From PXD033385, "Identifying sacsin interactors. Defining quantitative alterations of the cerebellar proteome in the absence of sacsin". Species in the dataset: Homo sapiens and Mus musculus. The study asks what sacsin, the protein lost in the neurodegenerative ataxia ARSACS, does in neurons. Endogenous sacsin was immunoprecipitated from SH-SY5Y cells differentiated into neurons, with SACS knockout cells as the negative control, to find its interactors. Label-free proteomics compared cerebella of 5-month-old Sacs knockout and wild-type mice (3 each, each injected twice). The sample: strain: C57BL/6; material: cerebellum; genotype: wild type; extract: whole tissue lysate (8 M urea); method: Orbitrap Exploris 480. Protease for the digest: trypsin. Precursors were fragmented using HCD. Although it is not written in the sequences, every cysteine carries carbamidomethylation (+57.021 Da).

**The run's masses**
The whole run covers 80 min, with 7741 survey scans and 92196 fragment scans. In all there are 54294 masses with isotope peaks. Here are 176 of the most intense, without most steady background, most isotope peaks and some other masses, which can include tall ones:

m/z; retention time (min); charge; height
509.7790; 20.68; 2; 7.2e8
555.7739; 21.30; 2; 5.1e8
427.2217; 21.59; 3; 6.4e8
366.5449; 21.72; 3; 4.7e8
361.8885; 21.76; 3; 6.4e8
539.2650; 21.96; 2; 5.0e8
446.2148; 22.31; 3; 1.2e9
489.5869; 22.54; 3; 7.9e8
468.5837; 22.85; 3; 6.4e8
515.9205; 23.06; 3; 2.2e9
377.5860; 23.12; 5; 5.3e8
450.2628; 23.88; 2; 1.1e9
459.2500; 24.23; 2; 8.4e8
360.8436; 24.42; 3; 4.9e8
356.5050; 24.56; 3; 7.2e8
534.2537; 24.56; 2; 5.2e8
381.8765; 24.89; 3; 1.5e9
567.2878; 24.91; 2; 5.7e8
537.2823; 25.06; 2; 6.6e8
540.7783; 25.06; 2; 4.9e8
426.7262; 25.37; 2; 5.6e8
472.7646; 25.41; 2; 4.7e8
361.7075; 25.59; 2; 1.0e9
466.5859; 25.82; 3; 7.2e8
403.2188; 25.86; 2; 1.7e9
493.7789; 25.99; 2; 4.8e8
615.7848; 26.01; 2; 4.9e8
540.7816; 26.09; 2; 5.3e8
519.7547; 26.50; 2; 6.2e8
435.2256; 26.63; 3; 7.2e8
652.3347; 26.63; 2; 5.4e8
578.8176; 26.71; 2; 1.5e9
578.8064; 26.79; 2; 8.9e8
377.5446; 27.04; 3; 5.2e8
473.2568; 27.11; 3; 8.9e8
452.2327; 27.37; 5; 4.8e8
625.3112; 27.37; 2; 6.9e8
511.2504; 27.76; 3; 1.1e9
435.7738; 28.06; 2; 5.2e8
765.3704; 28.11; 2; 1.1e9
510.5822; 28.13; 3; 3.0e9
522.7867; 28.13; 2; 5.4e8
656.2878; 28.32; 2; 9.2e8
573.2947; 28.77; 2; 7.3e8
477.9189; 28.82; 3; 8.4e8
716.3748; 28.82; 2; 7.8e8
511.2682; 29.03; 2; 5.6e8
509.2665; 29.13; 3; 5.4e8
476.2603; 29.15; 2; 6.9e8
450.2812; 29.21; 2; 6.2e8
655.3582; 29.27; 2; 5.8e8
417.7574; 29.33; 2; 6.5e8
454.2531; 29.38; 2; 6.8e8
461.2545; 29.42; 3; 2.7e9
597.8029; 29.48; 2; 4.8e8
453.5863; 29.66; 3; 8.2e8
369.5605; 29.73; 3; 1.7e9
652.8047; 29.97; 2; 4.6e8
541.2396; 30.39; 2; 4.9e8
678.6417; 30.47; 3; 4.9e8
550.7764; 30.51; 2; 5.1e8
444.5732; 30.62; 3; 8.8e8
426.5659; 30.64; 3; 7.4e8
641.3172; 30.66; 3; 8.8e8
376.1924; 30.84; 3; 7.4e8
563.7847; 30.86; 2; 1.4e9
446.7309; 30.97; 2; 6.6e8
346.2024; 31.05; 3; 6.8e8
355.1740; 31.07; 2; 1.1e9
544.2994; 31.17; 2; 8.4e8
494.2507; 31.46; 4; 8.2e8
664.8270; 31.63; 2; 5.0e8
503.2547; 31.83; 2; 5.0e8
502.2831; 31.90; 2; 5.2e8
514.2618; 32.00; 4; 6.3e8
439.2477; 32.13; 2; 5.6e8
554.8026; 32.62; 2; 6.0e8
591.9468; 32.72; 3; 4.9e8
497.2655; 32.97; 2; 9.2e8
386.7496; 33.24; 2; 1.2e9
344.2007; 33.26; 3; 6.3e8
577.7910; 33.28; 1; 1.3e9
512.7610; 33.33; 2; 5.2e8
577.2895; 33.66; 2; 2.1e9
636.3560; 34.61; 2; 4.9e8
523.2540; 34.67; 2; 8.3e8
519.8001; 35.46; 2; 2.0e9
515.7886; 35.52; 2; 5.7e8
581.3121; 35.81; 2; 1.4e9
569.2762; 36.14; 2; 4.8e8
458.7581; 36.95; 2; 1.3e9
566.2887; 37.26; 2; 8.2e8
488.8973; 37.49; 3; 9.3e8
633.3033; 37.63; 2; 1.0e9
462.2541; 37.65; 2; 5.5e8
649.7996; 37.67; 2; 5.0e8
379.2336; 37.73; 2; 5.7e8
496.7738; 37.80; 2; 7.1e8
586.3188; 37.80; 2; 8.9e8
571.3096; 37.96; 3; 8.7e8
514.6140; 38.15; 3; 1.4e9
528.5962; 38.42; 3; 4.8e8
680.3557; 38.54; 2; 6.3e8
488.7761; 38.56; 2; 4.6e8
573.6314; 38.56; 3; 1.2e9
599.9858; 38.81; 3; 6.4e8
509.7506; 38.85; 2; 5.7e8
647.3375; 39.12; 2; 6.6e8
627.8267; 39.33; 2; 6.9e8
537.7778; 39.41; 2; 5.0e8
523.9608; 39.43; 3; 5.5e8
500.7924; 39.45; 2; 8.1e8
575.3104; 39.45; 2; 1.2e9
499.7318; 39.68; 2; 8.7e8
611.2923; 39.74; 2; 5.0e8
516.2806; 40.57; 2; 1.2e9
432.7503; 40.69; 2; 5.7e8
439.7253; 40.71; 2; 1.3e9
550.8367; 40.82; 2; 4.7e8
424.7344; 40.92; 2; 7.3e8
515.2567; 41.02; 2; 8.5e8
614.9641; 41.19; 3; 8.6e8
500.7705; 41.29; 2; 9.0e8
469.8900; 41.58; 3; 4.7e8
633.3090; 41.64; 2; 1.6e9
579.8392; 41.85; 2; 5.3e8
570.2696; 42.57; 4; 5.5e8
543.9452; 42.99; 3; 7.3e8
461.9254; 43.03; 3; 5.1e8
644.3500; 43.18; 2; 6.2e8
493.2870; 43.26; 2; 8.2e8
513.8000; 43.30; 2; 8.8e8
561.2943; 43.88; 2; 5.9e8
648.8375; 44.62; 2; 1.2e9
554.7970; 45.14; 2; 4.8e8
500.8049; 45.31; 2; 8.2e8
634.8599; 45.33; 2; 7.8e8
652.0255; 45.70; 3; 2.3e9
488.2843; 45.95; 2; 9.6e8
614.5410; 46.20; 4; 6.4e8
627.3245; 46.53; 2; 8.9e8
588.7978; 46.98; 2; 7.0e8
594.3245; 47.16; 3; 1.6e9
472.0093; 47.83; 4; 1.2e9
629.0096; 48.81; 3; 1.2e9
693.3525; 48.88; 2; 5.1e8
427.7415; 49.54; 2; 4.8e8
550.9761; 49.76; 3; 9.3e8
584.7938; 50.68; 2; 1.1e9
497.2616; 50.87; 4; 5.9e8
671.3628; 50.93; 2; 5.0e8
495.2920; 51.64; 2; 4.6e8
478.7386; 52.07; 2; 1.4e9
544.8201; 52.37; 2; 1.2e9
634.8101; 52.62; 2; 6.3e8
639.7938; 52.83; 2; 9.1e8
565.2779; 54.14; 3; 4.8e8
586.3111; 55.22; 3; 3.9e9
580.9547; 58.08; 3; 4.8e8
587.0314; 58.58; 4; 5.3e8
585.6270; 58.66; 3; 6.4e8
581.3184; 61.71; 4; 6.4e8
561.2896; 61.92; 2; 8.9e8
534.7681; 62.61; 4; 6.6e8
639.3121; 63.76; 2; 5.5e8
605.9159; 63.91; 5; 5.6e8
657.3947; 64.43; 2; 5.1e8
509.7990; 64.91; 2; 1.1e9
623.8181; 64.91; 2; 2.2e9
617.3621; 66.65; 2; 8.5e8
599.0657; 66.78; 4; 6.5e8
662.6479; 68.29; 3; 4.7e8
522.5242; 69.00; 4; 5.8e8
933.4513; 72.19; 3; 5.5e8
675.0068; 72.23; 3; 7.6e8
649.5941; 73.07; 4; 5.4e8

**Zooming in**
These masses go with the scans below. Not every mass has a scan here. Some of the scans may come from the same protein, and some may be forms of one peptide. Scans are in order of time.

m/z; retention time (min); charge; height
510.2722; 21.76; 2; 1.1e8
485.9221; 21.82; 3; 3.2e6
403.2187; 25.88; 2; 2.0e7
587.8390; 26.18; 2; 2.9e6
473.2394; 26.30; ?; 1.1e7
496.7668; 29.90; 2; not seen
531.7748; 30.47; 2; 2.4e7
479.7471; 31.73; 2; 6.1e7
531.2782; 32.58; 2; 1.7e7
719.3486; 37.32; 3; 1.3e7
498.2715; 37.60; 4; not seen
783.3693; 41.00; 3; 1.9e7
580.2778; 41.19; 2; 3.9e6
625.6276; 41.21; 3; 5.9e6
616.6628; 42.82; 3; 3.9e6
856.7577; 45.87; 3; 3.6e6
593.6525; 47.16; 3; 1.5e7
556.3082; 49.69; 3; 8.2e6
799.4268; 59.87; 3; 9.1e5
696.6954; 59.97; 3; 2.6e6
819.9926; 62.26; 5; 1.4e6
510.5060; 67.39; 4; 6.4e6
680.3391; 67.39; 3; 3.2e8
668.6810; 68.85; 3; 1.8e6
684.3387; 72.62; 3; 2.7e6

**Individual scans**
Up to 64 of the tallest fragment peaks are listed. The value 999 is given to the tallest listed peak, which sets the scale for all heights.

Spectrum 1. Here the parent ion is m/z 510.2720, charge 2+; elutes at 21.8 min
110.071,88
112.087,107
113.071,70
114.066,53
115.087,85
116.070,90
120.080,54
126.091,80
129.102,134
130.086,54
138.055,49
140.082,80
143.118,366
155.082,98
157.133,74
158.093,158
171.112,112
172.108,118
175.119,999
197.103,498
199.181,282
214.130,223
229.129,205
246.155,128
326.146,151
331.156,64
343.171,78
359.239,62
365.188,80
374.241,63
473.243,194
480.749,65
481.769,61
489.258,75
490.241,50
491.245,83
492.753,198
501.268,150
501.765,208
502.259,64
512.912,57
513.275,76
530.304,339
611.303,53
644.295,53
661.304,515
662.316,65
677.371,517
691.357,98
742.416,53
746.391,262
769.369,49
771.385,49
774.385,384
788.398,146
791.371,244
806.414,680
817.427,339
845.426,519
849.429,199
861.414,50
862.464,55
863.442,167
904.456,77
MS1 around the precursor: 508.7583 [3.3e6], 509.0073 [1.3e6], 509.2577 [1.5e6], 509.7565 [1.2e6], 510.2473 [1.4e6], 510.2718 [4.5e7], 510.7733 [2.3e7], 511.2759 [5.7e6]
Ions assigned: 175.119 y1; 806.414 y7; 845.426 b8; 677.371 y6; 661.304 b6; 197.103 b2-NH3; 774.385 b7; 530.304 y5; 817.427 a8; 746.391 a7; 214.130 b2; 229.129 y2-NH3; 473.243 y8-NH3²⁺; 158.093 y1-NH3; 326.146 b3-NH3; 501.268 parent-H2O²⁺; 788.398 y7-H2O; 246.155 y2; 112.087 R-NH3 immonium; 343.171 b3; 513.275 y5-NH3; 331.156 b6²⁺; 359.239 y3; 120.080 F immonium; 490.241 b4
Suggested sequence: GREFGNLAR
Probability correct: 0.99
Other candidates: nothing close
From: Cytochrome b-c1 complex subunit 8 (Uqcrq, Q9CQ69)

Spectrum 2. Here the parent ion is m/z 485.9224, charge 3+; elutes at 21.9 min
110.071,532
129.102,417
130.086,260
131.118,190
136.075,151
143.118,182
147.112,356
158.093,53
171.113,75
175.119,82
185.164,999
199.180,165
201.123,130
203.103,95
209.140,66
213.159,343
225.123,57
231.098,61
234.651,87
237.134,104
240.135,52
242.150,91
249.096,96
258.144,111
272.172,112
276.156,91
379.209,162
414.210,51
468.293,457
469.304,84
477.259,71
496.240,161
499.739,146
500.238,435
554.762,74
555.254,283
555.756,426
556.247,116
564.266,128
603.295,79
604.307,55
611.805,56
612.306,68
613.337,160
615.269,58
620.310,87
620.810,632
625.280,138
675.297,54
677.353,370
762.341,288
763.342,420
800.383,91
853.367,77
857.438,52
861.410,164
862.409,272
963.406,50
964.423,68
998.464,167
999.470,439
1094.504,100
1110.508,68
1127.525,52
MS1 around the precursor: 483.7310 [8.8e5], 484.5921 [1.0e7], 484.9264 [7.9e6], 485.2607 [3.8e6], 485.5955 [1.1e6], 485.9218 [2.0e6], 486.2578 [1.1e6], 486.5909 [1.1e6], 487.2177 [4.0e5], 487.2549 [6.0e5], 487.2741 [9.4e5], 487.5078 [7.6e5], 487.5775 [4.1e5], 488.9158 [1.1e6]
Ions assigned: 468.293 y4; 613.337 y11²⁺; 272.172 y2; 203.103 a2; 800.383 b7; 234.651 y4²⁺; 175.119 y1; 231.098 b2; 158.093 y1-NH3
Suggested sequence: TEERLGNTSPVPR
Probability correct: 0.90
Other candidates: nothing close
From: Centrosomal protein of 170 kDa protein B (Cep170b, Q80U49)

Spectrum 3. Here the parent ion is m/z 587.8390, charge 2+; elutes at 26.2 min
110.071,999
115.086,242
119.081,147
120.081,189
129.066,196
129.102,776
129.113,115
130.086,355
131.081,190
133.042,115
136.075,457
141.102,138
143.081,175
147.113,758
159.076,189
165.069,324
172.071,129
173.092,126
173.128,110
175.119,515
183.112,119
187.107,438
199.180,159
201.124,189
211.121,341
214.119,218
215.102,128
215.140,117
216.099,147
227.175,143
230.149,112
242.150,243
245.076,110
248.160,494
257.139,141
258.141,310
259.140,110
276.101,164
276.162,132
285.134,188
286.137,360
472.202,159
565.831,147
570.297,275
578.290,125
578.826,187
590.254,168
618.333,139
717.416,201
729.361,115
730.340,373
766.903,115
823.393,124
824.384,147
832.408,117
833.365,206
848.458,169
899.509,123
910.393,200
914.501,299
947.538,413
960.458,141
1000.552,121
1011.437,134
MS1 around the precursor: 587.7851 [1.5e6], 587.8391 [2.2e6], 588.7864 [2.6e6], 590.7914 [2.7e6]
Ions assigned: 175.119 y1; 947.538 y9; 211.121 b2-NH3; 717.416 y7; 578.826 parent-H2O²⁺; 848.458 y8; 276.162 y2; 899.509 b9; 1000.552 b10; 129.113 R immonium; 259.140 y2-NH3
Suggested sequence: ARVMATIGVTR
Probability correct: 0.99
Other candidates: nothing close
From: Protein phosphatase 1H (Ppm1h, Q3UYC0) (or a close relative)

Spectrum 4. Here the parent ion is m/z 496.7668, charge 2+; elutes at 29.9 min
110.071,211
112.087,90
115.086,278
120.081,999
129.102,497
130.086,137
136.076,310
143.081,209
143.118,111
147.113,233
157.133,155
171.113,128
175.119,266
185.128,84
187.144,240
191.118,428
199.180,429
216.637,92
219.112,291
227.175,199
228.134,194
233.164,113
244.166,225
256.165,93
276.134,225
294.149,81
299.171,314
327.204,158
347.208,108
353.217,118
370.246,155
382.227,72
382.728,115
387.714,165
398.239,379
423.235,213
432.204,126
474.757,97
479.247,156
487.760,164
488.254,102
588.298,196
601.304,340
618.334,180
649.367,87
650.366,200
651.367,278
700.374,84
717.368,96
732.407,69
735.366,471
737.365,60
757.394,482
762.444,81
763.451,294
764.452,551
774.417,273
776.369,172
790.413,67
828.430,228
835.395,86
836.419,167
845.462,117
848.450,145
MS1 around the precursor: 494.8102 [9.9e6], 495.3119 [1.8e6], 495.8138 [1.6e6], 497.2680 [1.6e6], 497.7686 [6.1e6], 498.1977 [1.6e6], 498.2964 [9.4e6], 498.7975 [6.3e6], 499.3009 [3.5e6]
Ions assigned: 120.081 F immonium; 757.394 y7-NH3; 191.118 a2; 601.304 y5-NH3; 219.112 b2; 774.417 y7; 175.119 y1; 828.430 y8-NH3; 276.134 b3; 423.235 y8²⁺; 228.134 int AGV; 618.334 y5; 387.714 y7²⁺; 487.760 parent-H2O²⁺; 845.462 y8; 488.254 parent-NH3²⁺; 717.368 b7; 112.087 R-NH3 immonium; 700.374 y6-NH3
Suggested sequence: FAGVGERTR
Probability correct: 0.99
Other candidates: nothing close
From: ATP synthase F(1) complex catalytic subunit beta, mitochondrial (Atp5f1b, P56480)

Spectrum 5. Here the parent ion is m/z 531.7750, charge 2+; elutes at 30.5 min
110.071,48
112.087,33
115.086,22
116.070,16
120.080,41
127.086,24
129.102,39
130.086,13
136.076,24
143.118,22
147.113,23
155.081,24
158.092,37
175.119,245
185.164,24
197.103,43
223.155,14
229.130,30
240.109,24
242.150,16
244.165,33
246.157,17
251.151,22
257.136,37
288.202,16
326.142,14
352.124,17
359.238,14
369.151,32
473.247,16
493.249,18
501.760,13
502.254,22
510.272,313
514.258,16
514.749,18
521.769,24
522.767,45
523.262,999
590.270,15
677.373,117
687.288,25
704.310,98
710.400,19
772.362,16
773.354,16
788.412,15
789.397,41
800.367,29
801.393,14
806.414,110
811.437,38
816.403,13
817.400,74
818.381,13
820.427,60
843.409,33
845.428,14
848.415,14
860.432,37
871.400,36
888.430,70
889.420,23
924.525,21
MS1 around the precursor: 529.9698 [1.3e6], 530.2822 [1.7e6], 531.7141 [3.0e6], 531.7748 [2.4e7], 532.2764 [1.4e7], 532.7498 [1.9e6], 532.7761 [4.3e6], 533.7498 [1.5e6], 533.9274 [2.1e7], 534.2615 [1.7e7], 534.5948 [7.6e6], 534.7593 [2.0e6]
Compared with scan 1, the neutral mass is about 43.01 Da heavier. Recurring here: that scan's y1, y2, y3, y6 and y7. Moved by the same mass: scan 1's b2 to 257.136, b6 to 704.310, b7 to 817.400, b8 to 888.430.
Ions assigned: 523.262 parent-NH3²⁺; 175.119 y1; 677.373 y6; 806.414 y7; 704.310 b6; 817.400 b7; 888.430 b8; 522.767 parent-H2O²⁺; 120.080 F immonium; 789.397 y7-NH3; 257.136 b2; 860.432 a8; 158.092 y1-NH3; 871.400 b8-NH3; 112.087 R-NH3 immonium; 369.151 b3-NH3; 229.130 y2-NH3; 800.367 b7-NH3; 687.288 b6-NH3; 240.109 b2-NH3; 246.157 y2; 473.247 y8-NH3²⁺; 788.412 y7-H2O; 590.270 b5; 359.238 y3
Suggested sequence: [Carbamyl]-GREFGNLAR
Probability correct: 0.80
Other candidates: nothing close
From: Cytochrome b-c1 complex subunit 8 (Uqcrq, Q9CQ69), if the peptide is right

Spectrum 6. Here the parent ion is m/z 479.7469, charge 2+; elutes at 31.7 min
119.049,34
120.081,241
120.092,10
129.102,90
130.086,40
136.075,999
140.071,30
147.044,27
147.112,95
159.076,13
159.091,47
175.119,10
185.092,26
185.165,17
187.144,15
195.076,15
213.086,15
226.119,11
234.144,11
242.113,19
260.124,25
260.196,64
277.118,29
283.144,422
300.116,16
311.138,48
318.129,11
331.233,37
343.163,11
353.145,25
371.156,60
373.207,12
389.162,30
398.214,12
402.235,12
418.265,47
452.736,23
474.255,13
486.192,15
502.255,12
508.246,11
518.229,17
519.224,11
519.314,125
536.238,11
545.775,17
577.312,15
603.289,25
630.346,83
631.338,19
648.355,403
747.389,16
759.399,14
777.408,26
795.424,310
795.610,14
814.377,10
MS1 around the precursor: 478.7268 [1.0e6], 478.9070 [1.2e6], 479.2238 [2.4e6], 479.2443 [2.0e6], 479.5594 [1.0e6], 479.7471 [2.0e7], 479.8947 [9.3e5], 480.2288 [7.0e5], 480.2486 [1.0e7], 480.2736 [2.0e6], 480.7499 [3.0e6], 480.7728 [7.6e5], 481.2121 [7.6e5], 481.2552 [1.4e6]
Ions assigned: 136.075 Y immonium; 283.144 a2; 648.355 y6; 795.424 y7; 120.081 F immonium; 519.314 y5; 147.112 y1; 129.102 y1-H2O; 630.346 y6-H2O; 260.196 y2; 311.138 b2; 418.265 y4; 130.086 y1-NH3; 331.233 y3; 277.118 int FE; 777.408 y7-H2O; 260.124 int TSA; 242.113 int TSA-H2O; 300.116 int ETS-H2O; 159.076 int SA; 398.214 y7²⁺; 373.207 int TSAL; 318.129 int ETS
Suggested sequence: YFETSALK
Probability correct: 0.99
Other candidates: nothing close
From: Microtubule-associated protein 2 (Map2, P20357)

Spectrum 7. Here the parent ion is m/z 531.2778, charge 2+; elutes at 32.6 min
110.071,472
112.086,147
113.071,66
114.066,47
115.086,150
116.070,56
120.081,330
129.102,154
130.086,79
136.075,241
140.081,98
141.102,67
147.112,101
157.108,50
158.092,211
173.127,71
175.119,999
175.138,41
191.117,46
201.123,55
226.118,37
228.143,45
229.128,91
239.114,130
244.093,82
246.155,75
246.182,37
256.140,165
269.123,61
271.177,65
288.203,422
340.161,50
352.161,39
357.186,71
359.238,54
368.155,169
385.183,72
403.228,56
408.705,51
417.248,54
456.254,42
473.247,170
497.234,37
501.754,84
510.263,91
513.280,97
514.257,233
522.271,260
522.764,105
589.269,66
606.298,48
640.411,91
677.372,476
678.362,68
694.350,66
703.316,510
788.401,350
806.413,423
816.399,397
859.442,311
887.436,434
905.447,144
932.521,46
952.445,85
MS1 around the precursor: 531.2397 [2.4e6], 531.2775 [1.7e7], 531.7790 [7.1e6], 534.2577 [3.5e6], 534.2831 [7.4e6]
Against scan 1, this peptide measures about 42.01 Da heavier. Shared peaks include that scan's y1, y2, y3, y6 and y7. Moved by the same mass, divided by the ion's charge: that scan's b2 to 256.140, b3 to 385.183, b6 to 703.316, b6²⁺ to 352.161, b7 to 816.399.
Ions assigned: 175.119 y1; 703.316 b6; 677.372 y6; 887.436 b8; 806.413 y7; 816.399 b7; 788.401 y7-H2O; 120.081 F immonium; 859.442 a8; 522.271 parent-H2O²⁺; 158.092 y1-NH3; 473.247 y8-NH3²⁺; 368.155 b3-NH3; 256.140 b2; 112.086 R-NH3 immonium; 239.114 b2-NH3; 522.764 parent-NH3²⁺; 513.280 y5-NH3; 229.128 y2-NH3; 246.155 y2; 385.183 b3; 357.186 a3; 589.269 b5; 359.238 y3; 408.705 b7²⁺; 157.108 y1-H2O; 228.143 a2; 456.254 y4-NH3; 352.161 b6²⁺
Suggested sequence: [Acetyl]-GREFGNLAR
Probability correct: 0.99
Other candidates: nothing close
From: Cytochrome b-c1 complex subunit 8 (Uqcrq, Q9CQ69)

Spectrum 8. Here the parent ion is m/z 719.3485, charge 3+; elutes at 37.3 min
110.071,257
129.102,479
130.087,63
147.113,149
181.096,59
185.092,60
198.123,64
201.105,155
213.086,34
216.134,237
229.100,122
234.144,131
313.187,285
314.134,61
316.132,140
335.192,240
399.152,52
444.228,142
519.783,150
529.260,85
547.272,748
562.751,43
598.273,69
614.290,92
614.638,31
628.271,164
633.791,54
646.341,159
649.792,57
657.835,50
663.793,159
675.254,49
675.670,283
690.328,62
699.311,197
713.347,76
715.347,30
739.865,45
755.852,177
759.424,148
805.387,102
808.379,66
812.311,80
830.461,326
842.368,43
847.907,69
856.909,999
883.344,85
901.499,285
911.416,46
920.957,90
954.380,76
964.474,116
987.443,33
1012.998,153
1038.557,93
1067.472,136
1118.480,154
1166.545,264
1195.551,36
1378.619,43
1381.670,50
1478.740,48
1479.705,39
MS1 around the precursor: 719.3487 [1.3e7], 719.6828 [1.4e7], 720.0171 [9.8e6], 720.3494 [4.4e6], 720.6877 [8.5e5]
Ions assigned: 856.909 y16²⁺; 547.272 y5; 129.102 y1-H2O; 830.461 y8; 313.187 int PSK; 901.499 y9; 675.670 y19³⁺; 110.071 H immonium; 335.192 y3; 216.134 y2-H2O; 699.311 b13²⁺; 755.852 b14²⁺; 628.271 b11²⁺; 663.793 b12²⁺; 646.341 y6; 201.105 a2; 1118.480 b10; 1012.998 y19²⁺; 519.783 y10²⁺; 147.113 y1; 759.424 y7; 444.228 b4; 316.132 b3; 234.144 y2; 229.100 b2; 964.474 y18²⁺; 805.387 b15²⁺; 1038.557 y10; 920.957 y17²⁺; 529.260 y5-H2O; 713.347 parent-H2O³⁺; 847.907 y16-H2O²⁺; 808.379 y15²⁺; 130.087 y1-NH3; 314.134 int PDT; 185.092 int PS; 399.152 int PGED; 657.835 y12²⁺; 842.368 b8; 213.086 int PD; 715.347 y13²⁺
Suggested sequence: MPSKPGEDFEHAALVPDTSK
Probability correct: 0.99
Other candidates: nothing close
From: Microtubule-associated protein 2 (Map2, P20357)

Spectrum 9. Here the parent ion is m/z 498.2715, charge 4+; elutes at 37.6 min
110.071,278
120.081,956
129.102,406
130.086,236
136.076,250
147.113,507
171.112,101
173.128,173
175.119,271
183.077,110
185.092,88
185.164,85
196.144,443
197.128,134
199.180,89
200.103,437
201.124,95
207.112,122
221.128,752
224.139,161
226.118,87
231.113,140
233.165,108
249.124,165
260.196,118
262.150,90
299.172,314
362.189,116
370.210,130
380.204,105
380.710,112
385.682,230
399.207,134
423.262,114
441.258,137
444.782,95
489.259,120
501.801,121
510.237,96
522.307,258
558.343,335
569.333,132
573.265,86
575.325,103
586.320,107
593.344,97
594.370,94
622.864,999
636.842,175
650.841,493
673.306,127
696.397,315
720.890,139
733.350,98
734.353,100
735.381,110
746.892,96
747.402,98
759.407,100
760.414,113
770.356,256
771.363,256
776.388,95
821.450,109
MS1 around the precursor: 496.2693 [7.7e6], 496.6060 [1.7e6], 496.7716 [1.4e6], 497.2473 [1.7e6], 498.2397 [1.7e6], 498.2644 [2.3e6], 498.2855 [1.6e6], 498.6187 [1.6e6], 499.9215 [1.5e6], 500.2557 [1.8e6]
Ions assigned: 120.081 F immonium; 650.841 b11²⁺; 175.119 y1; 522.307 y4; 136.076 Y immonium; 399.207 b3; 586.320 b10²⁺; 575.325 y5-H2O; 593.344 y5; 746.892 y13²⁺; 262.150 y2
Suggested sequence: RNQVSYVRPAEPAFLSR
Probability correct: 0.99
Other candidates: nothing close
From: Uncharacterized protein KIAA1143 homolog (Q8K039)

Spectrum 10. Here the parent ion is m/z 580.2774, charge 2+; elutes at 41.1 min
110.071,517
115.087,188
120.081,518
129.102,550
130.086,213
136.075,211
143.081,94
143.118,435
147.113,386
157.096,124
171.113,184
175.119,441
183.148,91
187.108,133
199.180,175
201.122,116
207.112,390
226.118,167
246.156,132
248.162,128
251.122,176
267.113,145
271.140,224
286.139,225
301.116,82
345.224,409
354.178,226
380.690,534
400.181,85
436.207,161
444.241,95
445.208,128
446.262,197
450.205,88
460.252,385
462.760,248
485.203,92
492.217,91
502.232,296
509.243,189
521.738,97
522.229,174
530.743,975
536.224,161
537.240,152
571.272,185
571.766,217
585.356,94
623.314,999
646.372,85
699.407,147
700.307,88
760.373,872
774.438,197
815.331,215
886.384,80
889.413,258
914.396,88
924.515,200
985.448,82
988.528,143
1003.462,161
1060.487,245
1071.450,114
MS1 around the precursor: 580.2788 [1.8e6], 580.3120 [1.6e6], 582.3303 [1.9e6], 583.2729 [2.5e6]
Ions assigned: 623.314 y5; 530.743 y9²⁺; 760.373 y6; 129.102 a2; 380.690 y6²⁺; 110.071 H immonium; 175.119 y1; 143.118 int VA-CO; 345.224 y3; 460.252 y4; 502.232 y8²⁺; 889.413 y7; 1060.487 y9; 286.139 int DVA; 271.140 b3; 571.766 parent-NH3²⁺; 815.331 b7; 136.075 Y immonium; 509.243 a5; 571.272 parent-H2O²⁺; 171.113 int VA; 522.229 y9-NH3²⁺; 436.207 y7-H2O²⁺; 1003.462 y8; 537.240 b5; 246.156 y2; 445.208 y7²⁺; 157.096 b2; 521.738 y9-H2O²⁺; 700.307 b6; 914.396 b8; 400.181 b4; 301.116 int GNE; 985.448 b9
Suggested sequence: VGNEHYDVAR
Probability correct: 0.99
Other candidates: nothing close
From: ATP synthase F(1) complex catalytic subunit beta, mitochondrial (Atp5f1b, P56480)

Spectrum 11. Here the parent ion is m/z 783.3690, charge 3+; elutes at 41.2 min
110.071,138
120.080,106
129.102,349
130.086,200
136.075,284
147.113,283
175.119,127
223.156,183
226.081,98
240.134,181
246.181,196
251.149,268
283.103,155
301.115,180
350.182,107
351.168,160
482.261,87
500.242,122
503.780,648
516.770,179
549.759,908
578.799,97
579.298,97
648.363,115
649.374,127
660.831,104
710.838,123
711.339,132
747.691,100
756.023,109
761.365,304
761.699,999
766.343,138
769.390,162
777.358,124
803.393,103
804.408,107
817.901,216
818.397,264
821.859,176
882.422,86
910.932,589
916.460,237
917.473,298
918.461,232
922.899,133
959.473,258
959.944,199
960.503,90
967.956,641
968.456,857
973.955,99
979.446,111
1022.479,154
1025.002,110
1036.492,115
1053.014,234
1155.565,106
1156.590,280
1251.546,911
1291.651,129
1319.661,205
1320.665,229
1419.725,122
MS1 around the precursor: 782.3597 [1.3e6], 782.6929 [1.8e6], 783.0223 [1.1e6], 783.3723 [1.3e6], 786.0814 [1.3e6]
Ions assigned: 968.456 y18²⁺ 13C; 967.956 y18²⁺; 910.932 y17²⁺; 818.397 y15²⁺ 13C; 1053.014 y20²⁺; 817.901 y15²⁺; 301.115 b3; 283.103 b3-H2O; 711.339 y13²⁺ 13C; 175.119 y1; 777.358 parent-H2O³⁺; 710.838 y13²⁺; 226.081 b2-H2O; 882.422 y16²⁺
Suggested sequence: ENGINGELTSADRETAEEVSAR
Probability correct: 0.90
Other candidates: nothing close
From: Microtubule-associated protein 2 (Map2, P20357)

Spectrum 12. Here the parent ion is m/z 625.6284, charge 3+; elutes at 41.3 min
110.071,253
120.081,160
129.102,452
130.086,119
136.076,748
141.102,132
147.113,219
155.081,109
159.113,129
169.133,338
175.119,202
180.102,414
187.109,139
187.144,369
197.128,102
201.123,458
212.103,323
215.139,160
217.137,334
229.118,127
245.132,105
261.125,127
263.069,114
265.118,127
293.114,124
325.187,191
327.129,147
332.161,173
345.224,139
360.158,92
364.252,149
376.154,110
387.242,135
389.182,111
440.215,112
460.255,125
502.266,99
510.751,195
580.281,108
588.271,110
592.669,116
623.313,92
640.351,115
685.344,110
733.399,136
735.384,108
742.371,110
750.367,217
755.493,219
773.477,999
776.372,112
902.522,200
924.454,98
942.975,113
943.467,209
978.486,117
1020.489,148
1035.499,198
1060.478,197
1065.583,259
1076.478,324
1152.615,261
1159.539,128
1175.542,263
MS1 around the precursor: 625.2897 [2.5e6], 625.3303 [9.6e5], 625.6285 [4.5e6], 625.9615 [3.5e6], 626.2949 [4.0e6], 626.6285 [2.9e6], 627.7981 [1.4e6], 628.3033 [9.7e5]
Against scan 10, the neutral mass is about 715.32 Da heavier. The two peak together, so the shorter may have broken off the longer in the ion source. Recurring here: that scan's y1, y3, y4 and y5.
Ions assigned: 136.076 Y immonium; 1076.478 y9; 1175.542 y10; 110.071 H immonium; 750.367 y13²⁺; 175.119 y1; 325.187 int PNI; 327.129 int DPN; 345.224 y3; 261.125 b2; 460.255 y4; 440.215 int DPNI; 776.372 y6; 376.154 b3; 588.271 y10²⁺; 197.128 b2-CH4SO; 623.313 y5
Suggested sequence: IM[Oxidation]DPNIVGNEH[Oxidation]YDVAR
Probability correct: 0.85
Other candidates: nothing close
From: ATP synthase F(1) complex catalytic subunit beta, mitochondrial (Atp5f1b, P56480)

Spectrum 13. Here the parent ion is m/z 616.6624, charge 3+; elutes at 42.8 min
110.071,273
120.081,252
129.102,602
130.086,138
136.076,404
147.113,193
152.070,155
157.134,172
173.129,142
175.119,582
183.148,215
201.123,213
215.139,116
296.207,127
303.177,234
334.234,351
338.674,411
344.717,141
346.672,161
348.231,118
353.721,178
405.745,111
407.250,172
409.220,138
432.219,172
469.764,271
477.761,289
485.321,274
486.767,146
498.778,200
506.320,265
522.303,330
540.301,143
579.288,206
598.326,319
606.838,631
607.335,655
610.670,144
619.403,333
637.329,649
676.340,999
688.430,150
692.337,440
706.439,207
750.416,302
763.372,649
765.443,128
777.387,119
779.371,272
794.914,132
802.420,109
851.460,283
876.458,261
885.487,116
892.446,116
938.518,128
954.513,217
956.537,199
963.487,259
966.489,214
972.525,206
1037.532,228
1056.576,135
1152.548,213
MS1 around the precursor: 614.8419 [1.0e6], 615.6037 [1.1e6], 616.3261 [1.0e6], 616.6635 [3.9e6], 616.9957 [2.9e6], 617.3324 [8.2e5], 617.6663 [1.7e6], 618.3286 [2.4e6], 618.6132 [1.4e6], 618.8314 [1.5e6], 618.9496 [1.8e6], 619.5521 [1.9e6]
Ions assigned: none made
Suggested sequence: unassigned

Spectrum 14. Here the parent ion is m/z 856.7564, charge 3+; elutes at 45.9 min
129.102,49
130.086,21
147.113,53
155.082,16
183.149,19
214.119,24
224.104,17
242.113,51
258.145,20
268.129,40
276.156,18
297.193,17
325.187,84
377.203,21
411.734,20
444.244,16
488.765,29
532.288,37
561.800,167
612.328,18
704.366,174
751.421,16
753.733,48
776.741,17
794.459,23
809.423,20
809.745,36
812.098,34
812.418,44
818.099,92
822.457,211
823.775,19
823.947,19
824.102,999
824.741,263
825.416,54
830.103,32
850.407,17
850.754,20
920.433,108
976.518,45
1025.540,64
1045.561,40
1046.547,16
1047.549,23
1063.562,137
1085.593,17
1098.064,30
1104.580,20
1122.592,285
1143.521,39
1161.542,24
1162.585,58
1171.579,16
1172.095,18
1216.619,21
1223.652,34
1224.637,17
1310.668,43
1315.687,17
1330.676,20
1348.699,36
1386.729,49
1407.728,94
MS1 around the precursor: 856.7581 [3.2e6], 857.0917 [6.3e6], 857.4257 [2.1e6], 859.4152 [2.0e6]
Ions assigned: 824.102 parent-H3PO4³⁺; 1122.592 y9; 822.457 b10-H3PO4; 704.366 y12²⁺; 561.800 y9²⁺; 1063.562 b13-H3PO4; 920.433 b10; 1407.728 y12; 325.187 b4-H3PO4; 1025.540 y8; 1162.585 b24-H3PO4²⁺; 147.113 y1; 242.113 int PGS; 129.102 y1-H2O; 753.733 y22³⁺; 1310.668 y11; 1143.521 b13-H2O; 532.288 b13-H3PO4²⁺; 1348.699 b16-H3PO4; 1098.064 b23-H3PO4²⁺; 488.765 b12-H3PO4²⁺; 1161.542 b13; 214.119 int GGV; 1047.549 b22-H3PO4²⁺; 130.086 y1-NH3; 377.203 y3; 1104.580 y9-H2O; 258.145 y2-H2O; 411.734 b10-H3PO4²⁺; 850.754 parent-H2O³⁺; 809.423 y6-H2O; 276.156 y2; 612.328 y10²⁺; 224.104 int PGS-H2O; 155.082 int PG; 751.421 b9-H3PO4
Suggested sequence: AAS[Phospho]LRGGVGAPGSPSTPPTRFFTEK
Probability correct: 0.90
Other candidates: nothing close
From: Protein phosphatase 1H (Ppm1h, Q3UYC0)

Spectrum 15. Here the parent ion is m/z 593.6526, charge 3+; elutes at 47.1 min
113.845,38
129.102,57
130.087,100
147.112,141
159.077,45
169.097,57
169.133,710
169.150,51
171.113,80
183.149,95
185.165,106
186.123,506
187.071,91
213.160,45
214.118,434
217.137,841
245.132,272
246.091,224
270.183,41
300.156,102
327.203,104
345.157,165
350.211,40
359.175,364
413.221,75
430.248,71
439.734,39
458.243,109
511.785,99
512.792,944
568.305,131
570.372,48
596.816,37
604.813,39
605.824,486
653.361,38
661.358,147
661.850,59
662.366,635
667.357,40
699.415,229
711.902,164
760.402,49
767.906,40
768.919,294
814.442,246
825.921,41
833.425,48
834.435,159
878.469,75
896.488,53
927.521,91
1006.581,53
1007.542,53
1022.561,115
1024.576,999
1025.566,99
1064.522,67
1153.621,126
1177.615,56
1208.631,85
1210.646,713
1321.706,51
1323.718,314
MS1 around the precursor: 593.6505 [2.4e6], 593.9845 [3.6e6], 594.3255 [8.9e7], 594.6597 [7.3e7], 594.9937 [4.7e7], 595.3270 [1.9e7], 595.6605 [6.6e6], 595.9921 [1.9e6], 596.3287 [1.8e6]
Ions assigned: none made
Suggested sequence: unassigned

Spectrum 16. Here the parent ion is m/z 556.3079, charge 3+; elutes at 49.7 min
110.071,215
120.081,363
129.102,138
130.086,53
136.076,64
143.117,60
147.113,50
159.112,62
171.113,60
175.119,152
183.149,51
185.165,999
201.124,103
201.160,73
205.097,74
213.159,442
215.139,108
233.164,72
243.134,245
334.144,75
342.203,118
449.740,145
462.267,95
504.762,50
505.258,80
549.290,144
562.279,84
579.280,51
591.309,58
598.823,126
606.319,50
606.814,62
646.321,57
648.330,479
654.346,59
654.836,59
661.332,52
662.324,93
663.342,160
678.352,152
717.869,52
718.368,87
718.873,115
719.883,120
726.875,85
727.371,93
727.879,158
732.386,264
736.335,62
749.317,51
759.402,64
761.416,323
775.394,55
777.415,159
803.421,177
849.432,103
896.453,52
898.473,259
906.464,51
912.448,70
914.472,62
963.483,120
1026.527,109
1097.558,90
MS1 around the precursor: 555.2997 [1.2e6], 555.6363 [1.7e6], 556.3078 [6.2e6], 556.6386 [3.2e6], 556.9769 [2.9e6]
Ions assigned: none made
Suggested sequence: unidentified

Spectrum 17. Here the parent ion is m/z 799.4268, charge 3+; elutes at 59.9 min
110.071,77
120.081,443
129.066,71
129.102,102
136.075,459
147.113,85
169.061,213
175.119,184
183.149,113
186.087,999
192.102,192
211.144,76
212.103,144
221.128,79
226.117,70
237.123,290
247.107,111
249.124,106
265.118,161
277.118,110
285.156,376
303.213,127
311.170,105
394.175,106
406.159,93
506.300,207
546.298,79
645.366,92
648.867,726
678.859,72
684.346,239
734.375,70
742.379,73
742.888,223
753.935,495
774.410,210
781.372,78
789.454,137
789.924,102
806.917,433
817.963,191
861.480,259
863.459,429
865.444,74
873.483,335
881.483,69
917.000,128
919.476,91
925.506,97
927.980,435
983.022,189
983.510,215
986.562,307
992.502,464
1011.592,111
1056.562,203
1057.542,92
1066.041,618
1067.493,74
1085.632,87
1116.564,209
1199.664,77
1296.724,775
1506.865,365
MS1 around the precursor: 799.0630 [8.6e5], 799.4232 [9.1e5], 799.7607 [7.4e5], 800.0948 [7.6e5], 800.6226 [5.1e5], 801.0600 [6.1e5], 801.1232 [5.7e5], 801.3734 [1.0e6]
Ions assigned: 186.087 b2; 1296.724 y11; 648.867 y11²⁺; 753.935 y13²⁺; 120.081 F immonium; 285.156 b3; 1506.865 y13; 873.483 y7; 986.562 y8; 861.480 y16²⁺; 169.061 b2-NH3; 774.410 y6; 1116.564 b21-H2O²⁺; 1056.562 y19²⁺; 817.963 y15²⁺; 983.022 y18²⁺; 212.103 int PN; 789.454 y14²⁺; 917.000 y17-NH3²⁺; 303.213 y2; 183.149 int PL-CO; 311.170 int PNV; 129.102 y1-H2O; 925.506 y17²⁺; 645.366 y5; 1085.632 y9; 147.113 y1; 546.298 y4; 1199.664 y10; 211.144 int PL; 129.066 int GA; 226.117 int GAP
Suggested sequence: GQVFDQSGAPLPNVIVEVQDRK
Probability correct: 0.99
Other candidates: nothing close
From: Carboxypeptidase M (Cpm, Q80V42)

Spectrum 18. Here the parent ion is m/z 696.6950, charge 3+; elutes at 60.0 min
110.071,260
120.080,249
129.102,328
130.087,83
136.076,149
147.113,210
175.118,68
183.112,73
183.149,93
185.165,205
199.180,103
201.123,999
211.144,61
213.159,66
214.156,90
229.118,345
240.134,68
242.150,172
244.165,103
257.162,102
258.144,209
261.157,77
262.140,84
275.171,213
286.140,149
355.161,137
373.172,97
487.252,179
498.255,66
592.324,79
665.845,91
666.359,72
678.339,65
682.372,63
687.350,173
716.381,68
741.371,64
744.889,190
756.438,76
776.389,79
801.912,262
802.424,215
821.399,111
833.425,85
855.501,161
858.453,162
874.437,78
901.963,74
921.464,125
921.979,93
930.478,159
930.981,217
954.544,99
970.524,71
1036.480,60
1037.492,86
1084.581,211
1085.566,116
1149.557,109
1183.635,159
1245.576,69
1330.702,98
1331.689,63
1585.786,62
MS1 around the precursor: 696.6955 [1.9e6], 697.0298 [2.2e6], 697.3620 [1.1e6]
Ions assigned: 201.123 a2; 229.118 b2; 129.102 y1-H2O; 801.912 y14²⁺; 120.080 F immonium; 930.981 y17²⁺ 13C; 275.171 y2; 1084.581 y9; 147.113 y1; 258.144 a3; 744.889 b14²⁺; 487.252 y4; 858.453 y15²⁺; 855.501 y7; 930.478 y17²⁺; 1183.635 y10; 286.140 b3; 355.161 b4-H2O; 921.464 y17-H2O²⁺; 257.162 y2-H2O; 1330.702 y11; 373.172 b4; 921.979 y17-NH3²⁺; 183.149 int IP-CO; 130.087 y1-NH3; 592.324 y10²⁺; 756.438 y6; 901.963 y16²⁺; 970.524 y8; 716.381 y12²⁺; 1585.786 y14-NH3; 211.144 int IP
Suggested sequence: DLGSLNGTFVNDVRIPDQK
Probability correct: 0.99
Other candidates: nothing close
From: Centrosomal protein of 170 kDa protein B (Cep170b, Q80U49)

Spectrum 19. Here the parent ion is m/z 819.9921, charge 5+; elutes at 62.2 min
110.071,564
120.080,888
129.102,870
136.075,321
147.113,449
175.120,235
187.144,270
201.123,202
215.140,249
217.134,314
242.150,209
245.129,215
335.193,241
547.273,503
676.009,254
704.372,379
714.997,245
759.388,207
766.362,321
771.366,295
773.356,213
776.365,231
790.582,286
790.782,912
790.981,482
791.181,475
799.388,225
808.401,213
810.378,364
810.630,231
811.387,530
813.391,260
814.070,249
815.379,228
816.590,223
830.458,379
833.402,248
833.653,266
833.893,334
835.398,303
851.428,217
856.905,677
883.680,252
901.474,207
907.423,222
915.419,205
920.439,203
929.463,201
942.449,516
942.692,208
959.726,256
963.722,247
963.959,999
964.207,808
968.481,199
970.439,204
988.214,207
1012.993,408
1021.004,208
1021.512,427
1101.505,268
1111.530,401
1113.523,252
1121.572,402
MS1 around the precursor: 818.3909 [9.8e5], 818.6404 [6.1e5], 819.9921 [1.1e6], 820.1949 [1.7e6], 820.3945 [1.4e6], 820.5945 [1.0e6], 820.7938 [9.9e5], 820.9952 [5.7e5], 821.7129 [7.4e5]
Compared with scan 8, the neutral mass is about 1939.90 Da heavier. Shared peaks include scan 8's y1, y3, y5, y8, y16²⁺ and y19²⁺.
Ions assigned: 790.782 y36⁵⁺ 13C; 120.080 F immonium; 129.102 y1-H2O; 856.905 y16²⁺; 110.071 H immonium; 547.273 y5; 790.981 y36⁵⁺ 13C2; 791.181 y36⁵⁺ 13C3; 147.113 y1; 1012.993 y19²⁺; 830.458 y8; 217.134 a2; 771.366 y14-NH3²⁺; 790.582 y36⁵⁺; 335.193 y3; 816.590 parent-NH3⁵⁺; 245.129 b2
Suggested sequence: FPSSFAEPLDKGEMEFKMPSKPGEDFEHAALVPDTSK
Probability correct: 0.60
Other candidates: nothing close
From: Microtubule-associated protein 2 (Map2, P20357), if the peptide is right

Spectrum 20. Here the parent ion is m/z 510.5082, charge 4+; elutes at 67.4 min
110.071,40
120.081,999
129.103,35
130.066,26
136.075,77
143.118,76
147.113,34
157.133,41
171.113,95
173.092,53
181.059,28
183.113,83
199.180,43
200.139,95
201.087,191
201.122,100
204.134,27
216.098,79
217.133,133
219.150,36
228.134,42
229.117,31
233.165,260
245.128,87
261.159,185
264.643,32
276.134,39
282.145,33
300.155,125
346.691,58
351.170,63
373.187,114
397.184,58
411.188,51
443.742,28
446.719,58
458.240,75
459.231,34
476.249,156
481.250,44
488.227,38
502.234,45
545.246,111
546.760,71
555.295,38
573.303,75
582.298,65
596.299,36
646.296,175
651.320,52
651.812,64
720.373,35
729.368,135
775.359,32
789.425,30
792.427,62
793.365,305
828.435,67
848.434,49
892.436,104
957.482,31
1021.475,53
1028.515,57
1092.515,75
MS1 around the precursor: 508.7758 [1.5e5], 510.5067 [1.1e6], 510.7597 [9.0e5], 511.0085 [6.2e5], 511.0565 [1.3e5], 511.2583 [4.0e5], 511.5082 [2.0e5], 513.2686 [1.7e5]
Ions assigned: 120.081 F immonium; 793.365 y7; 233.165 a2; 201.087 int AE; 261.159 b2; 646.296 y6; 476.249 b4; 729.368 y7-CH4SO; 217.133 int PF-CO; 300.155 int VAE; 373.187 int QPF; 545.246 y5; 892.436 y8; 201.122 int LS; 171.113 int VA; 200.139 int QV-CO; 245.128 int PF; 183.113 int LS-H2O; 216.098 int SQ; 143.118 int VA-CO; 458.240 b4-H2O; 1092.515 y10; 573.303 b5; 546.760 y10²⁺; 828.435 y8-CH4SO; 582.298 y6-CH4SO; 651.812 y12-NH3²⁺; 351.170 y3; 397.184 y7²⁺; 446.719 y8²⁺; 1028.515 y10-CH4SO; 1021.475 y9; 173.092 int AE-CO; 651.320 y12-H2O²⁺; 848.434 b7; 502.234 y9-H2O²⁺; 481.250 y5-CH4SO; 228.134 int QV; 110.071 H immonium; 276.134 int FQ; 555.295 b5-H2O; 488.227 y4; 596.299 y11²⁺; 129.103 y1-H2O; 720.373 b6; 147.113 y1; 282.145 int VAE-H2O; 775.359 y7-H2O; 957.482 y9-CH4SO; 229.117 int EV; 204.134 y2
Suggested sequence: FLSQPFQVAEVFTGHM[Oxidation]GK
Probability correct: 0.99
Other candidates: nothing close
From: ATP synthase F(1) complex catalytic subunit beta, mitochondrial (Atp5f1b, P56480)

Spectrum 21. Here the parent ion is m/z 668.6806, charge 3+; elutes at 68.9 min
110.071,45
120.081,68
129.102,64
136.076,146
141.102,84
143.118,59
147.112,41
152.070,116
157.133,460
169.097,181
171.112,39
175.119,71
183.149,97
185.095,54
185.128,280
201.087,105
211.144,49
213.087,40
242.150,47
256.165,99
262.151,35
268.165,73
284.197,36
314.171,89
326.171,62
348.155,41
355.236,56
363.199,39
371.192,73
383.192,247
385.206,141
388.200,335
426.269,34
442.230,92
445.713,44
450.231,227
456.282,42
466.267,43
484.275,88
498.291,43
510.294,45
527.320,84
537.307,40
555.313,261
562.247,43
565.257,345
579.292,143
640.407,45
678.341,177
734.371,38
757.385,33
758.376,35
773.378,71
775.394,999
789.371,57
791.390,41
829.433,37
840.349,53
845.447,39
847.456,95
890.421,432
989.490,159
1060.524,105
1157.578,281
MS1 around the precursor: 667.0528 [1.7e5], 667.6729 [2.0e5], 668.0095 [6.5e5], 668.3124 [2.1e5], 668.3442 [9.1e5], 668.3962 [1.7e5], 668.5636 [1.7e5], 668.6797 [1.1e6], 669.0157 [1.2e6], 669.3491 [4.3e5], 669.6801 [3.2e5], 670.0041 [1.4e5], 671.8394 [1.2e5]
Ions assigned: none made
Suggested sequence: no confident match

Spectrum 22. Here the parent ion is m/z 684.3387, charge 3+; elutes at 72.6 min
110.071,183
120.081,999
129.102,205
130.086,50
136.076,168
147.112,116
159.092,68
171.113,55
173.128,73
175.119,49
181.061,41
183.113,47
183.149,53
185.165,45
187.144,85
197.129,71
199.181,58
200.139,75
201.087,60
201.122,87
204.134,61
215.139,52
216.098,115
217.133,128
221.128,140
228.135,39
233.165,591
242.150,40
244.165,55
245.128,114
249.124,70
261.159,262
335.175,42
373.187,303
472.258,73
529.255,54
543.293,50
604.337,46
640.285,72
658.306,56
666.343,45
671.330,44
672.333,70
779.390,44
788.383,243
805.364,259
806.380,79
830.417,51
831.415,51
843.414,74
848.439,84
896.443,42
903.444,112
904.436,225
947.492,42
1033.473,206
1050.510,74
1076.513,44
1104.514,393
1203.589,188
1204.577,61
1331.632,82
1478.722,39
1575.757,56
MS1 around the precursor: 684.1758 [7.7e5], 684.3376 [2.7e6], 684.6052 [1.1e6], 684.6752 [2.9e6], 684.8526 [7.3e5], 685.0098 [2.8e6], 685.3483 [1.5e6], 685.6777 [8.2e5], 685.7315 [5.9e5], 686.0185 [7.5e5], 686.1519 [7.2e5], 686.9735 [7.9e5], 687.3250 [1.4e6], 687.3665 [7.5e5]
Against scan 20, the neutral mass is about 11.99 Da heavier. Recurring here: scan 20's b2, b7, y1 and y2. Shifted by that mass: that scan's y7 to 805.364, y8 to 904.436, y9 to 1033.473, y10 to 1104.514.
Ions assigned: 120.081 F immonium; 233.165 a2; 1104.514 y10; 373.187 int QPF; 261.159 b2; 805.364 y7; 788.383 y14²⁺; 904.436 y8; 1033.473 y9; 129.102 y1-H2O; 1203.589 y11; 110.071 H immonium; 217.133 int PF-CO; 147.112 y1; 216.098 int SQ; 245.128 int PF; 201.122 int LS; 848.439 b7; 1331.632 y12; 200.139 int QV-CO; 843.414 y15-H2O²⁺; 173.128 int LS-CO; 472.258 int PFQV; 640.285 y6-H2O; 672.333 int PFQVAE; 204.134 y2; 201.087 int AE; 658.306 y6; 1575.757 y14; 171.113 int VA; 529.255 y5; 831.415 b7-NH3; 830.417 b7-H2O; 130.086 y1-NH3; 543.293 int PFQVA; 183.113 int LS-H2O; 779.390 y14-H2O²⁺; 335.175 y3; 947.492 b8; 1478.722 y13; 228.135 int QV
Suggested sequence: FLSQPFQVAEVFT[Formyl]GHMGK
Probability correct: 0.90
Other candidates: nothing close
From: ATP synthase F(1) complex catalytic subunit beta, mitochondrial (Atp5f1b, P56480)

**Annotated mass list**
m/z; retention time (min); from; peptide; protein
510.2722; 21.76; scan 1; GREFGNLAR; Uqcrq
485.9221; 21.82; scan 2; TEERLGNTSPVPR; Cep170b
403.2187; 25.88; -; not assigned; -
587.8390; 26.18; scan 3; ARVMATIGVTR; Ppm1h (or a close relative)
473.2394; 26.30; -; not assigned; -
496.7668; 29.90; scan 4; FAGVGERTR; Atp5f1b
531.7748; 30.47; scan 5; [Carbamyl]-GREFGNLAR (uncertain); Uqcrq, if the peptide is right
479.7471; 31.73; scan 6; YFETSALK; Map2
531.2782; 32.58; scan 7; [Acetyl]-GREFGNLAR; Uqcrq
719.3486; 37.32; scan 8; MPSKPGEDFEHAALVPDTSK; Map2
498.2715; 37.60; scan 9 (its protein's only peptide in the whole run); RNQVSYVRPAEPAFLSR; Uncharacterized protein KIAA1143 homolog (Q8K039) (rests on one peptide)
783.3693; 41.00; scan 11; ENGINGELTSADRETAEEVSAR; Map2
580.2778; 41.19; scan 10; VGNEHYDVAR; Atp5f1b
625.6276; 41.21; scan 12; IM[Oxidation]DPNIVGNEH[Oxidation]YDVAR; Atp5f1b
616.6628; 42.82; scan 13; not assigned; -
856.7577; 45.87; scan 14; AAS[Phospho]LRGGVGAPGSPSTPPTRFFTEK; Ppm1h
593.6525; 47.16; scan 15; not assigned; -
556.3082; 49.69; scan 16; not assigned; -
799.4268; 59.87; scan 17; GQVFDQSGAPLPNVIVEVQDRK; Cpm
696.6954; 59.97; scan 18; DLGSLNGTFVNDVRIPDQK; Cep170b
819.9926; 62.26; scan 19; FPSSFAEPLDKGEMEFKMPSKPGEDFEHAALVPDTSK (uncertain); Map2, if the peptide is right
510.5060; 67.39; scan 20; FLSQPFQVAEVFTGHM[Oxidation]GK; Atp5f1b
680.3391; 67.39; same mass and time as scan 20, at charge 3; FLSQPFQVAEVFTGHM[Oxidation]GK; Atp5f1b
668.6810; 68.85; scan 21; not assigned; -
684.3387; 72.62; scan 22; FLSQPFQVAEVFT[Formyl]GHMGK; Atp5f1b

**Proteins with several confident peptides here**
- Scans 2 and 18: 2 peptides of Centrosomal protein of 170 kDa protein B (Cep170b, Q80U49). These scans cover residues 59-77 and 470-482 of its 1574 residues.
- Scans 3 and 14: 2 peptides of Protein phosphatase 1H (Ppm1h, Q3UYC0). These scans cover residues 208-232 and 379-389 of its 513 residues. 1 of the peptides could also come from a close relative.
- Scans 4, 10, 12, 20 and 22: 4 peptides of ATP synthase F(1) complex catalytic subunit beta, mitochondrial (Atp5f1b, P56480). These scans cover residues 233-241, 407-422 and 463-480 of its 529 residues.
- Scans 6, 8 and 11: 3 peptides of Microtubule-associated protein 2 (Map2, P20357). These scans cover residues 72-93, 184-203 and 570-577 of its 1828 residues. Scan 19 may belong here too.